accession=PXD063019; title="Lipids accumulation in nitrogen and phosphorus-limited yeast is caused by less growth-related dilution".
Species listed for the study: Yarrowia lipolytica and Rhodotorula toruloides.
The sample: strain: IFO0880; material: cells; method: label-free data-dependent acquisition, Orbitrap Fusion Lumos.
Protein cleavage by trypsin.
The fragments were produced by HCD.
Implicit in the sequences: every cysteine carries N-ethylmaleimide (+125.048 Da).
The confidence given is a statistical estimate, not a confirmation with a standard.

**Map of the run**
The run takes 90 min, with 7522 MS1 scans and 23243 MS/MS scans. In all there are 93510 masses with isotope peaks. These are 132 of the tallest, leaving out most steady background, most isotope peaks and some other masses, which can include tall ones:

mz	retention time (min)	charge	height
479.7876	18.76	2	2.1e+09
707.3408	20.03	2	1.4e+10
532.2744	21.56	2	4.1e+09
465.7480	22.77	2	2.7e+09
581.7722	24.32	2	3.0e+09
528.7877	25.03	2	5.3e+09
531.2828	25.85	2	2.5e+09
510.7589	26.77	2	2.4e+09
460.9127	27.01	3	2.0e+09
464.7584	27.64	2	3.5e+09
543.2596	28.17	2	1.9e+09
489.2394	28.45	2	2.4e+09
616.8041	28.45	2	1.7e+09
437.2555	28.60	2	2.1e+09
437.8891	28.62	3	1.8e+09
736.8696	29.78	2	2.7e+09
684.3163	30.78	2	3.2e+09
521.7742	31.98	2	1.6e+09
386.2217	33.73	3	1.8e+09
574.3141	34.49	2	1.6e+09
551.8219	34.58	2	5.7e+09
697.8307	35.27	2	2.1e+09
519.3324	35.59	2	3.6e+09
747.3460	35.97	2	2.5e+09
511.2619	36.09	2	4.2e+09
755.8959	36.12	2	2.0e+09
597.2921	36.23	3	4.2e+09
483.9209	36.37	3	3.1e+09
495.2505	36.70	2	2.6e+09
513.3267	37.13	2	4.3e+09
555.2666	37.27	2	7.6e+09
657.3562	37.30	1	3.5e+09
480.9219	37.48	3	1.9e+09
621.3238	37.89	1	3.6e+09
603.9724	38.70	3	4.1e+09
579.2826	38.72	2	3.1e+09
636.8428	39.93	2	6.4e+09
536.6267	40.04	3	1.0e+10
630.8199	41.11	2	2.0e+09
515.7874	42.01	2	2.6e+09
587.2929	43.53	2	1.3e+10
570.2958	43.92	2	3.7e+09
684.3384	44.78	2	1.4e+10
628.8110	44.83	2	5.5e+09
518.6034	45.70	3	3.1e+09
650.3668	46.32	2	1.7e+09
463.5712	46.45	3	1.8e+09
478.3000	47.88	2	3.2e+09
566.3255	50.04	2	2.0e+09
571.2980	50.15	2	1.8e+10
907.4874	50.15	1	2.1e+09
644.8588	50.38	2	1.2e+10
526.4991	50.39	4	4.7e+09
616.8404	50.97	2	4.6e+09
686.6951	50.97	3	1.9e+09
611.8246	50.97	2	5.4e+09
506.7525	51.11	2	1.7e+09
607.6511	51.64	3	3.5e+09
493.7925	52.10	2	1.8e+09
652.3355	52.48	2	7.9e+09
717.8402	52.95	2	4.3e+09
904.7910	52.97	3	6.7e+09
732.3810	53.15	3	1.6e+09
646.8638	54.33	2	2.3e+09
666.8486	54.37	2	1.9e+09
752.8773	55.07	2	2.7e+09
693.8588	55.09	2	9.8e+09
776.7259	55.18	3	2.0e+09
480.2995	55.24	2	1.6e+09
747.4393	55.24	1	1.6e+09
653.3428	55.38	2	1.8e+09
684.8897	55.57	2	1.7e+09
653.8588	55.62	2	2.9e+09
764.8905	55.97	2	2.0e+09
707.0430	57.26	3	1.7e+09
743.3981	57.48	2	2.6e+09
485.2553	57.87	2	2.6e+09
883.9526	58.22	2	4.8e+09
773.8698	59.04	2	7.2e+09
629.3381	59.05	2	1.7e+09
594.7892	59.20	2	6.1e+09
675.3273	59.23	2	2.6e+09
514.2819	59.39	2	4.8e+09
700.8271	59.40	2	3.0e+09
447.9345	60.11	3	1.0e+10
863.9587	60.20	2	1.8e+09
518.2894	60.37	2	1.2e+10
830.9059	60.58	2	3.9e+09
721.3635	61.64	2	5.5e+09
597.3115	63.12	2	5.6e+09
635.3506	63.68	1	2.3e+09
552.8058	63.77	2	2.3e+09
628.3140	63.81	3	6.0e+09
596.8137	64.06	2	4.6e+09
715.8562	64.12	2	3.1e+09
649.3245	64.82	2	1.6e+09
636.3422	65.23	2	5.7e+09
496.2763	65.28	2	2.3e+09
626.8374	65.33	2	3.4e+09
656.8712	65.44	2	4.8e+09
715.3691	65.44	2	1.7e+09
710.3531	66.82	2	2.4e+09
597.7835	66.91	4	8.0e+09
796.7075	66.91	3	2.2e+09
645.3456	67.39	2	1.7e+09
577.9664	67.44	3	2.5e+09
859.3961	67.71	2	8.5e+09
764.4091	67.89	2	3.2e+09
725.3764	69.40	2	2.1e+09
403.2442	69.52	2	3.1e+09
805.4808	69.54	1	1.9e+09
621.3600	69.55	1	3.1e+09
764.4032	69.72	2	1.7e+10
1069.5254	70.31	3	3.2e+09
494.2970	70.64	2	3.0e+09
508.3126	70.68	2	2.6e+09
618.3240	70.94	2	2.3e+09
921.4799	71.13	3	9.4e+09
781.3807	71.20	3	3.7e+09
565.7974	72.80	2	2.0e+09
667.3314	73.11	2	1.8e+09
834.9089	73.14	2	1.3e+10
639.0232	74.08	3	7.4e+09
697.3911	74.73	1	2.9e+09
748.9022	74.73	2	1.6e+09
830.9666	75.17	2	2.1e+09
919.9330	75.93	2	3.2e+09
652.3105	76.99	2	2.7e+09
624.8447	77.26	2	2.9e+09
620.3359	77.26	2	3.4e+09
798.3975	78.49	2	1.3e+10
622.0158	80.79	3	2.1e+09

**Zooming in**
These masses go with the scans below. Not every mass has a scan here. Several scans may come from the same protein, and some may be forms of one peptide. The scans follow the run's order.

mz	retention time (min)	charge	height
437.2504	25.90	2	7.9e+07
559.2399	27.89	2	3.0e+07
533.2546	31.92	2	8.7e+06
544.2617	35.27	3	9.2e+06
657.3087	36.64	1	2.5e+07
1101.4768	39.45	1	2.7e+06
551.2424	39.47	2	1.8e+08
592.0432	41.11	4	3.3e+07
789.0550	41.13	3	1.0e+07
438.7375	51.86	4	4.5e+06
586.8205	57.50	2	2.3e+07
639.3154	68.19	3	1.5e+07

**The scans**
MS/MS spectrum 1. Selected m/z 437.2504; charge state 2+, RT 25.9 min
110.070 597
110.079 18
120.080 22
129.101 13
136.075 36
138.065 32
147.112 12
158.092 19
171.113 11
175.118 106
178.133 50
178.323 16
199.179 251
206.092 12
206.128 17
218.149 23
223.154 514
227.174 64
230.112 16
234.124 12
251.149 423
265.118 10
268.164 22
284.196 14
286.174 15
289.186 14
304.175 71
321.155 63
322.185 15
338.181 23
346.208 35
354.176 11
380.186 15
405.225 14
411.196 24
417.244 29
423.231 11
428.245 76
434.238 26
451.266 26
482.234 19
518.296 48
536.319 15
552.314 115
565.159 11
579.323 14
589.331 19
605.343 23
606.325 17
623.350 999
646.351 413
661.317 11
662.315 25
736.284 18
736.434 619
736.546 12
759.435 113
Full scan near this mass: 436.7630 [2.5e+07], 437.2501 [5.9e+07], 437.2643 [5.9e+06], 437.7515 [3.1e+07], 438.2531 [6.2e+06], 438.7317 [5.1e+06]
Proposed peptide: HLATIYR (99%)
Assigned peaks:
m/z 623.35: y5
m/z 736.43: y6
m/z 110.07: immonium H
m/z 223.15: a2
m/z 251.15: b2
m/z 552.31: y4
m/z 175.12: y1
m/z 428.25: precursor-H2O^2+
m/z 304.18: b3-H2O
m/z 321.16: y2-NH3
m/z 136.08: immonium Y
m/z 451.27: y3
m/z 434.24: y3-NH3
m/z 338.18: y2
m/z 605.34: y5-H2O
m/z 268.16: internal LAT-H2O
m/z 158.09: y1-NH3
m/z 606.33: y5-NH3
m/z 286.17: internal LAT
m/z 536.32: b5
m/z 322.19: b3
m/z 405.23: b4-H2O
m/z 423.23: b4

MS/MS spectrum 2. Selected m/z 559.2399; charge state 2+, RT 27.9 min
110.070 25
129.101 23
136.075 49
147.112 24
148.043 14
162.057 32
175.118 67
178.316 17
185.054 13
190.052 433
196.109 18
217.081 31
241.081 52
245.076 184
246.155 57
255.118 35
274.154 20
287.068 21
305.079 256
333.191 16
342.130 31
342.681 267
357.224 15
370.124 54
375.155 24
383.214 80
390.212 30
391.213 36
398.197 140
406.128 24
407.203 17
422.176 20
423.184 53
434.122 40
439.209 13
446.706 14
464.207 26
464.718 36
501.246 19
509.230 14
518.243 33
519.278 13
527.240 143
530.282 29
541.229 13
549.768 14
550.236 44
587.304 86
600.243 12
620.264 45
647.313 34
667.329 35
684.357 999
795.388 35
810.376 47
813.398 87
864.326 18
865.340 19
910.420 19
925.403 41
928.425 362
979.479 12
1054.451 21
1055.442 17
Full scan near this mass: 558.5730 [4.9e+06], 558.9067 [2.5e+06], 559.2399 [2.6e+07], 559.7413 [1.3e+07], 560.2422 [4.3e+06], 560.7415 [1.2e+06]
Proposed peptide: [Acetyl]-M[Oxidation]DEPGFHAR (99%)
Assigned peaks:
m/z 684.36: y6
m/z 190.05: b1
m/z 928.43: y8
m/z 342.68: y6^2+
m/z 305.08: b2
m/z 245.08: internal DE
m/z 527.24: precursor-CH4SO^2+
m/z 398.20: y7-H2O^2+
m/z 813.40: y7
m/z 587.30: y5
m/z 383.21: y3
m/z 175.12: y1
m/z 246.16: y2
m/z 370.12: b3-CH4SO
m/z 241.08: b2-CH4SO
m/z 550.24: precursor-H2O^2+
m/z 434.12: b3
m/z 464.72: y8^2+
m/z 667.33: y6-NH3
m/z 795.39: y7-H2O
m/z 162.06: a1
m/z 342.13: internal DEP
m/z 217.08: internal DE-CO
m/z 530.28: y4
m/z 110.07: immonium H
m/z 406.13: a3
m/z 287.07: b2-H2O
m/z 910.42: y8-H2O
m/z 407.20: y7^2+
m/z 439.21: internal PGFH

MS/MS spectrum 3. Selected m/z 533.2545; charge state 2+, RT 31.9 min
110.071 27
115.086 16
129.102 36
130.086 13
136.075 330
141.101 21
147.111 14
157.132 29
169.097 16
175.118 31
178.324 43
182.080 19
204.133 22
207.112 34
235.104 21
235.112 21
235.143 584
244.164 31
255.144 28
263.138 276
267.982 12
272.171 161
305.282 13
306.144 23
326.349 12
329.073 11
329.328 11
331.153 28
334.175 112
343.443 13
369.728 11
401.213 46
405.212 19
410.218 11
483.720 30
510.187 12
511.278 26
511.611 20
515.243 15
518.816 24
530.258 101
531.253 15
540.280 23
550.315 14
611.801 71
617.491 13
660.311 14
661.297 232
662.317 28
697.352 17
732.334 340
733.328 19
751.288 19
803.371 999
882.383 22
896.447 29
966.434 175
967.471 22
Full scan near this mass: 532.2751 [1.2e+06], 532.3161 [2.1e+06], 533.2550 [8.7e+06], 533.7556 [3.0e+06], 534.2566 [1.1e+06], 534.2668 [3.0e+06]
Proposed peptide: VYAAMEEPR (99%)
Assigned peaks:
m/z 803.37: y7
m/z 235.14: a2
m/z 732.33: y6
m/z 136.08: immonium Y
m/z 263.14: b2
m/z 661.30: y5
m/z 966.43: y8
m/z 272.17: y2
m/z 334.18: b3
m/z 530.26: y4
m/z 401.21: y3
m/z 175.12: y1
m/z 483.72: y8^2+
m/z 331.15: y5^2+
m/z 255.14: y2-NH3
m/z 306.14: internal YAA
m/z 405.21: b4

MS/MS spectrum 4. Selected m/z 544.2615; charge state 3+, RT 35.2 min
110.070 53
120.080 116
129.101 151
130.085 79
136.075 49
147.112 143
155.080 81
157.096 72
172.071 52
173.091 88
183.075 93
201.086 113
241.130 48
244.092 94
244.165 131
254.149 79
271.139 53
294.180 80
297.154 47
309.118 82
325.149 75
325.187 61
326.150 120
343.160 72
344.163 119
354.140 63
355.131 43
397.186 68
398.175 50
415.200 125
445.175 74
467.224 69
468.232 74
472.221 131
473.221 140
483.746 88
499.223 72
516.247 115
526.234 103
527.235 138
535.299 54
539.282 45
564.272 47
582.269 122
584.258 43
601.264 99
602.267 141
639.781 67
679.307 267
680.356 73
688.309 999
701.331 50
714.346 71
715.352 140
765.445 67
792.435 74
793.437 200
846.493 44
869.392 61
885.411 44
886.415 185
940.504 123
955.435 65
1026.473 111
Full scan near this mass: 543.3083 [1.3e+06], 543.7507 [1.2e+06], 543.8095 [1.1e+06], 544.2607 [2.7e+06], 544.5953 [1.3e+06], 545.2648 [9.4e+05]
Proposed peptide: VGVPDHADDSVAGTYK (99%)
Assigned peaks:
m/z 688.31: y13^2+
m/z 679.31: y13-H2O^2+
m/z 129.10: a2
m/z 147.11: y1
m/z 582.27: b12^2+
m/z 1026.47: y10
m/z 130.09: y1-NH3
m/z 254.15: internal GVP
m/z 157.10: b2
m/z 639.78: y12^2+
m/z 955.44: y9
m/z 110.07: immonium H
m/z 136.08: immonium Y
m/z 539.28: y5

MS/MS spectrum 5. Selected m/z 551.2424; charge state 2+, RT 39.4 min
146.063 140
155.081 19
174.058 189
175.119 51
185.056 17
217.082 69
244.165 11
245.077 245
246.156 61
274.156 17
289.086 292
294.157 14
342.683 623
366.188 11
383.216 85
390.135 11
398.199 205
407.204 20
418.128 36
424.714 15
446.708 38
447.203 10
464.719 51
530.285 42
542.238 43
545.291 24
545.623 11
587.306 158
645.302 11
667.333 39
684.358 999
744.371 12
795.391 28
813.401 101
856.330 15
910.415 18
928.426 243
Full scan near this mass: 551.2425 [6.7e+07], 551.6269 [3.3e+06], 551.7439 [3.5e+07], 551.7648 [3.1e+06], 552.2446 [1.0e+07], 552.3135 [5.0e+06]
Relative to scan 2, this peptide measures about 16.00 Da lighter. Shared peaks include scan 2's y4, y5, y6, y6^2+, y7, y7^2+, y8 and y8^2+. Shifted by that mass: scan 2's b1 to 174.06, b2 to 289.09, b3 to 418.13.
Proposed peptide: [Acetyl]-MDEPGFHAR (99%)
Assigned peaks:
m/z 684.36: y6
m/z 342.68: y6^2+
m/z 289.09: b2
m/z 245.08: internal DE
m/z 928.43: y8
m/z 398.20: y7-H2O^2+
m/z 174.06: b1
m/z 587.31: y5
m/z 146.06: a1
m/z 813.40: y7
m/z 383.22: y3
m/z 217.08: internal DE-CO
m/z 246.16: y2
m/z 464.72: y8^2+
m/z 175.12: y1
m/z 542.24: precursor-H2O^2+
m/z 530.29: y4
m/z 667.33: y6-NH3
m/z 418.13: b3
m/z 795.39: y7-H2O
m/z 407.20: y7^2+
m/z 155.08: internal PG
m/z 910.42: y8-H2O
m/z 856.33: b7
m/z 294.16: y5^2+
m/z 390.14: a3
m/z 366.19: y3-NH3

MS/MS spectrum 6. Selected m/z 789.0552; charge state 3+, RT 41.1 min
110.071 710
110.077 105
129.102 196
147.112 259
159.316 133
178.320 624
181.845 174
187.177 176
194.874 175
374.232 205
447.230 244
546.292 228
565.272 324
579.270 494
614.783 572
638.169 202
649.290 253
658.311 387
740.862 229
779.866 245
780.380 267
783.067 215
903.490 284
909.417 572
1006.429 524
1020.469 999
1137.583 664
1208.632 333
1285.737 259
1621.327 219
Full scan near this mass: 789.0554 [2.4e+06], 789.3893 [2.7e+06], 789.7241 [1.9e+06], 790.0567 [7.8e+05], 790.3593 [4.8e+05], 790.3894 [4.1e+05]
Proposed peptide: AYVDRDASAAHASFSNATLQAAK (90%)
Assigned peaks:
m/z 1020.47: b10
m/z 110.07: immonium H
m/z 1137.58: y11
m/z 909.42: b18-H2O^2+
m/z 614.78: b12^2+
m/z 579.27: b11^2+
m/z 658.31: b13^2+
m/z 1208.63: y12
m/z 903.49: y9
m/z 147.11: y1
m/z 649.29: b13-H2O^2+
m/z 783.07: precursor-H2O^3+
m/z 129.10: y1-H2O

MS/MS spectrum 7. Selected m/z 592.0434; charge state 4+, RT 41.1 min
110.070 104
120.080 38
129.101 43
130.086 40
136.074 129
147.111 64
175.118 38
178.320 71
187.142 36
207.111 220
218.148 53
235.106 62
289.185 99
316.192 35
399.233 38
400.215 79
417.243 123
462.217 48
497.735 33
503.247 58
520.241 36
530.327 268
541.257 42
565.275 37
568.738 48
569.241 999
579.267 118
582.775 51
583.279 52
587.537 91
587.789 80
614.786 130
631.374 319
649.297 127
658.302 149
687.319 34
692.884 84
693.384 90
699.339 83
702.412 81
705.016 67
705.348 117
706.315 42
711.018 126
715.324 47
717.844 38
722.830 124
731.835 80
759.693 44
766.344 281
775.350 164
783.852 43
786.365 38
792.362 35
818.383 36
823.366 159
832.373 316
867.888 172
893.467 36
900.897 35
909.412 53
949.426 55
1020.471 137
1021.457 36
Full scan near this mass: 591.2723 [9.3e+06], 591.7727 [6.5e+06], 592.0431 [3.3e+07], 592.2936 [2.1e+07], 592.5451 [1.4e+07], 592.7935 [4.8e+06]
Same neutral mass as scan 6, in a different charge state and at about the same time. Recurring here: scan 6's b10, b11^2+, b12^2+, b13^2+ and y1.
Proposed peptide: AYVDRDASAAHASFSNATLQAAK (99%)
Assigned peaks:
m/z 631.37: y6
m/z 832.37: b16^2+
m/z 766.34: b15-H2O^2+
m/z 530.33: y5
m/z 207.11: a2
m/z 867.89: b17^2+
m/z 775.35: b15^2+
m/z 823.37: b16-H2O^2+
m/z 658.30: b13^2+
m/z 1020.47: b10
m/z 614.79: b12^2+
m/z 136.07: immonium Y
m/z 649.30: b13-H2O^2+
m/z 711.02: y21^3+
m/z 722.83: b14-H2O^2+
m/z 417.24: y4
m/z 579.27: b11^2+
m/z 110.07: immonium H
m/z 289.19: y3
m/z 587.54: precursor-H2O^4+
m/z 702.41: y7
m/z 587.79: precursor-NH3^4+
m/z 731.84: b14^2+
m/z 400.22: y4-NH3
m/z 147.11: y1
m/z 235.11: b2
m/z 949.43: b9
m/z 218.15: y2
m/z 909.41: b18-H2O^2+
m/z 129.10: y1-H2O
m/z 130.09: y1-NH3
m/z 399.23: y4-H2O
m/z 120.08: immonium F
m/z 316.19: y6^2+

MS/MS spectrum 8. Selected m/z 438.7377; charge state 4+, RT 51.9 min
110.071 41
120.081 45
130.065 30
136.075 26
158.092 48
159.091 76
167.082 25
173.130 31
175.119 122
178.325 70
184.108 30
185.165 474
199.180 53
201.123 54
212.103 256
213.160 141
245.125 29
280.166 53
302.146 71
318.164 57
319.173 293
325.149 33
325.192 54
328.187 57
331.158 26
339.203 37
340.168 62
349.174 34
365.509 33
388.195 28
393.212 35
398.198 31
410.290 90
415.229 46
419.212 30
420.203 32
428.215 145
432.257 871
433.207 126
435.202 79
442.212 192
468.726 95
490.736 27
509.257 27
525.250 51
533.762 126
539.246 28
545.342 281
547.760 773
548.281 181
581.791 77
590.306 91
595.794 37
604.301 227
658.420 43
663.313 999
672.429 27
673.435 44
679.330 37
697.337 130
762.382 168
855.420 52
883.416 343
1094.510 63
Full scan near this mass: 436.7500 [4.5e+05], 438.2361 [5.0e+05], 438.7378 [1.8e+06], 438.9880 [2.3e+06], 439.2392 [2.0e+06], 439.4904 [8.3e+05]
Proposed peptide: RTNHSTWPNIIIGSR (99%)
Assigned peaks:
m/z 432.26: y4
m/z 547.76: b9^2+
m/z 883.42: b7
m/z 319.17: y3
m/z 545.34: y5
m/z 212.10: internal PN
m/z 604.30: b10^2+
m/z 442.21: b7^2+
m/z 697.34: b6
m/z 433.21: b7-H2O^2+
m/z 175.12: y1
m/z 159.09: immonium W
m/z 302.15: y3-NH3
m/z 1094.51: b9
m/z 340.17: b6-H2O^2+
m/z 855.42: a7
m/z 158.09: y1-NH3
m/z 415.23: y4-NH3
m/z 658.42: y6
m/z 110.07: immonium H
m/z 679.33: b6-H2O
m/z 595.79: b10-NH3^2+
m/z 349.17: b6^2+
m/z 365.51: b9^3+
m/z 184.11: internal PN-CO
m/z 245.13: y2-NH3
m/z 539.25: b9-NH3^2+
m/z 490.74: b8^2+
m/z 509.26: b4

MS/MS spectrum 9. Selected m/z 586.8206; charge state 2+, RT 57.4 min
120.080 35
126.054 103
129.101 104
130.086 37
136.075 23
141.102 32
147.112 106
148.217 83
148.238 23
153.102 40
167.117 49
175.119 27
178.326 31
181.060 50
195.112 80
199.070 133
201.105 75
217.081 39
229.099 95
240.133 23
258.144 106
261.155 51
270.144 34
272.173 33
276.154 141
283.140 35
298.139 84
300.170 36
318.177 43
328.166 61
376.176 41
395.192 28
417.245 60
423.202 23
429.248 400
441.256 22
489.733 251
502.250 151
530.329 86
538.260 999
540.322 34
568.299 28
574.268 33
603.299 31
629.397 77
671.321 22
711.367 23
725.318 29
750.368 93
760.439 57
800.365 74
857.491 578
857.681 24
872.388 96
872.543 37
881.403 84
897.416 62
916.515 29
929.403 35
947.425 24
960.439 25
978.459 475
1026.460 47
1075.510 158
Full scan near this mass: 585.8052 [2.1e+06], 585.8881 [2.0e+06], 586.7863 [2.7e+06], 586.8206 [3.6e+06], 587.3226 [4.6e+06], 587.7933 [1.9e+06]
Proposed peptide: ESVPMVLVGNK (99%)
Assigned peaks:
m/z 857.49: y8
m/z 429.25: y8^2+
m/z 199.07: b2-H2O
m/z 147.11: y1
m/z 129.10: y1-H2O
m/z 530.33: y5
m/z 298.14: b3-H2O
m/z 629.40: y6
m/z 328.17: internal VPM
m/z 417.25: y4
m/z 760.44: y7
m/z 261.16: y2
m/z 318.18: y3
m/z 217.08: b2
m/z 130.09: y1-NH3
m/z 540.32: internal PMVLV
m/z 395.19: b4-H2O

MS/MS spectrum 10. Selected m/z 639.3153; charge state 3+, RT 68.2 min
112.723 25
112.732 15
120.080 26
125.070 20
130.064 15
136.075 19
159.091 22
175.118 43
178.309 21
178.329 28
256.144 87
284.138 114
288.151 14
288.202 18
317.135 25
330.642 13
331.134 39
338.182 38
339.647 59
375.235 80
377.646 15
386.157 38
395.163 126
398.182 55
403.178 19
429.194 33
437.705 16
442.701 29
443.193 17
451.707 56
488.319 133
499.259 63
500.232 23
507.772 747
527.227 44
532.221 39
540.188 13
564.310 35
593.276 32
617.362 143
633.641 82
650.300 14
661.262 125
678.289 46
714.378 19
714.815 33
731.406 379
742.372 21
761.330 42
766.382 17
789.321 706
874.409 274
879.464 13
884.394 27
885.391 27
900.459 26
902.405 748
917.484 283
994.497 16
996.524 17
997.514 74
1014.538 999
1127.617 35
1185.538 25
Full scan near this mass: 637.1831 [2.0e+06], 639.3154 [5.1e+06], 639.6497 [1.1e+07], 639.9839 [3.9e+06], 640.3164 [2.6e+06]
Proposed peptide: MRDEEQLPWNEISLR (99%)
Assigned peaks:
m/z 1014.54: y8
m/z 902.41: b7
m/z 507.77: y8^2+
m/z 789.32: b6
m/z 731.41: y6
m/z 917.48: y7
m/z 874.41: a7
m/z 617.36: y5
m/z 488.32: y4
m/z 395.16: b6^2+
m/z 661.26: b5
m/z 284.14: internal PW
m/z 256.14: internal PW-CO
m/z 633.64: precursor-NH3^3+
m/z 375.24: y3
m/z 997.51: y8-NH3
m/z 499.26: y8-NH3^2+
m/z 451.71: b7^2+
m/z 398.18: internal PWN
m/z 527.23: internal PWNE
m/z 175.12: y1
m/z 761.33: a6
m/z 532.22: b4
m/z 331.13: b5^2+
m/z 386.16: b6-H2O^2+
m/z 1127.62: y9
m/z 564.31: y9^2+
m/z 714.82: b11^2+
m/z 593.28: b9^2+
m/z 442.70: b7-H2O^2+
m/z 885.39: b7-H2O M+1
m/z 884.39: b7-H2O
m/z 900.46: y7-NH3
m/z 1185.54: b9
m/z 500.23: b8^2+
m/z 159.09: immonium W
m/z 403.18: b3
m/z 714.38: y6-NH3
m/z 288.20: y2
m/z 443.19: b7-NH3^2+
m/z 996.52: y8-H2O
m/z 288.15: b2
m/z 650.30: b10^2+

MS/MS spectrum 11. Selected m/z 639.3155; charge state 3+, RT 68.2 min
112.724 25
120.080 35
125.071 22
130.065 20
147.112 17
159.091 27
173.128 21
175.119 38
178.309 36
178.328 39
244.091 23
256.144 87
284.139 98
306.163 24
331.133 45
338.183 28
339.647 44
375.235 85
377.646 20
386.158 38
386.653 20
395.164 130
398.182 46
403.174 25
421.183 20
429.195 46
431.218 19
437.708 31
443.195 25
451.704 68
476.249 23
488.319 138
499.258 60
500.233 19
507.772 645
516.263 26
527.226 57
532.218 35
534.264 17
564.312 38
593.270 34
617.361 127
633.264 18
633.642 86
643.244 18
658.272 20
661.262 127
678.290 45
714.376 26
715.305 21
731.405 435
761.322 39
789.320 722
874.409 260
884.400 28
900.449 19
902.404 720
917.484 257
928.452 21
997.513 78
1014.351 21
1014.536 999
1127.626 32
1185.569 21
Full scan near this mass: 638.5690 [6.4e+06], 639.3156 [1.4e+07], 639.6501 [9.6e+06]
The same precursor as scan 10 and at about the same time. The peaks in common include that scan's y4, y5, y6, y7, y8, y8^2+, y9 and y9^2+.
Proposed peptide: MRDEEQLPWNEISLR (99%)
Assigned peaks:
m/z 1014.54: y8
m/z 789.32: b6
m/z 902.40: b7
m/z 507.77: y8^2+
m/z 731.41: y6
m/z 874.41: a7
m/z 917.48: y7
m/z 488.32: y4
m/z 395.16: b6^2+
m/z 661.26: b5
m/z 617.36: y5
m/z 284.14: internal PW
m/z 256.14: internal PW-CO
m/z 633.64: precursor-NH3^3+
m/z 375.24: y3
m/z 997.51: y8-NH3
m/z 451.70: b7^2+
m/z 499.26: y8-NH3^2+
m/z 527.23: internal PWNE
m/z 398.18: internal PWN
m/z 331.13: b5^2+
m/z 761.32: a6
m/z 175.12: y1
m/z 386.16: b6-H2O^2+
m/z 564.31: y9^2+
m/z 532.22: b4
m/z 593.27: b9^2+
m/z 1127.63: y9
m/z 884.40: b7-H2O
m/z 159.09: immonium W
m/z 714.38: y6-NH3
m/z 443.20: b7-NH3^2+
m/z 403.17: b3
m/z 244.09: internal NE
m/z 386.65: b6-NH3^2+
m/z 900.45: y7-NH3
m/z 500.23: b8^2+
m/z 633.26: a5

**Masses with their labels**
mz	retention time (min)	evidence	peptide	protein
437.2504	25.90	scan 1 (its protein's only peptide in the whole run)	HLATIYR	Prohibitin (A0A511KKS8) (rests on one peptide)
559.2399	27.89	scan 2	[Acetyl]-M[Oxidation]DEPGFHAR	BY PROTMAP: gi|472587754|gb|EMS25250.1| plasma membrane protein [Rhodosporidium toruloides NP11] gi|647398814|emb|CDR43048.1| RHTO0S07e07294g1_1 [Rhodosporidium toruloides] (A0A0K3CGC3)
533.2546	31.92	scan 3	VYAAMEEPR	BY PROTMAP: gi|472583651|gb|EMS21275.1| glutaredoxin domain containing protein [Rhodosporidium toruloides NP11] gi|647403306|emb|CDR49448.1| RHTO0S26e01992g1_1 [Rhodosporidium toruloides] (A0A0K3CDE9)
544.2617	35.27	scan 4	VGVPDHADDSVAGTYK	BY PROTMAP: gi|472587754|gb|EMS25250.1| plasma membrane protein [Rhodosporidium toruloides NP11] gi|647398814|emb|CDR43048.1| RHTO0S07e07294g1_1 [Rhodosporidium toruloides] (A0A0K3CGC3)
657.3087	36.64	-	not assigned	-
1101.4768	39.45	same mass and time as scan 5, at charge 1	[Acetyl]-MDEPGFHAR	BY PROTMAP: gi|472587754|gb|EMS25250.1| plasma membrane protein [Rhodosporidium toruloides NP11] gi|647398814|emb|CDR43048.1| RHTO0S07e07294g1_1 [Rhodosporidium toruloides] (A0A0K3CGC3)
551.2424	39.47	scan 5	[Acetyl]-MDEPGFHAR	BY PROTMAP: gi|472587754|gb|EMS25250.1| plasma membrane protein [Rhodosporidium toruloides NP11] gi|647398814|emb|CDR43048.1| RHTO0S07e07294g1_1 [Rhodosporidium toruloides] (A0A0K3CGC3)
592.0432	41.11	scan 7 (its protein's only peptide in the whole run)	AYVDRDASAAHASFSNATLQAAK	Transcription factor iws1 (A0A0K3CD64) (rests on one peptide)
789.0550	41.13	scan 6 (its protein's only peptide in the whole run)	AYVDRDASAAHASFSNATLQAAK	Transcription factor iws1 (A0A0K3CD64) (rests on one peptide)
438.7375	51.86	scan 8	RTNHSTWPNIIIGSR	BY PROTMAP: gi|472583651|gb|EMS21275.1| glutaredoxin domain containing protein [Rhodosporidium toruloides NP11] gi|647403306|emb|CDR49448.1| RHTO0S26e01992g1_1 [Rhodosporidium toruloides] (A0A0K3CDE9)
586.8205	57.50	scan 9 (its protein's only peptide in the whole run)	ESVPMVLVGNK	Zn(2)-C6 transcription factor (A0A511K9Y9) (rests on one peptide)
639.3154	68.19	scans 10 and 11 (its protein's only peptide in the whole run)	MRDEEQLPWNEISLR	MYB protein (A0A2T0A063) (rests on one peptide)

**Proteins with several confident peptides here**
- Scans 2, 4 and 5: 2 peptides of BY PROTMAP: gi|472587754|gb|EMS25250.1| plasma membrane protein [Rhodosporidium toruloides NP11] gi|647398814|emb|CDR43048.1| RHTO0S07e07294g1_1 [Rhodosporidium toruloides] (FGENESH: predicted gene_7.234, A0A0K3CGC3). These scans cover residues 1-9 and 46-61 of its 698 residues.
- Scans 3 and 8: 2 peptides of BY PROTMAP: gi|472583651|gb|EMS21275.1| glutaredoxin domain containing protein [Rhodosporidium toruloides NP11] gi|647403306|emb|CDR49448.1| RHTO0S26e01992g1_1 [Rhodosporidium toruloides] (FGENESH: predicted gene_4.207, A0A0K3CDE9). These scans cover residues 295-303 and 370-384 of its 415 residues.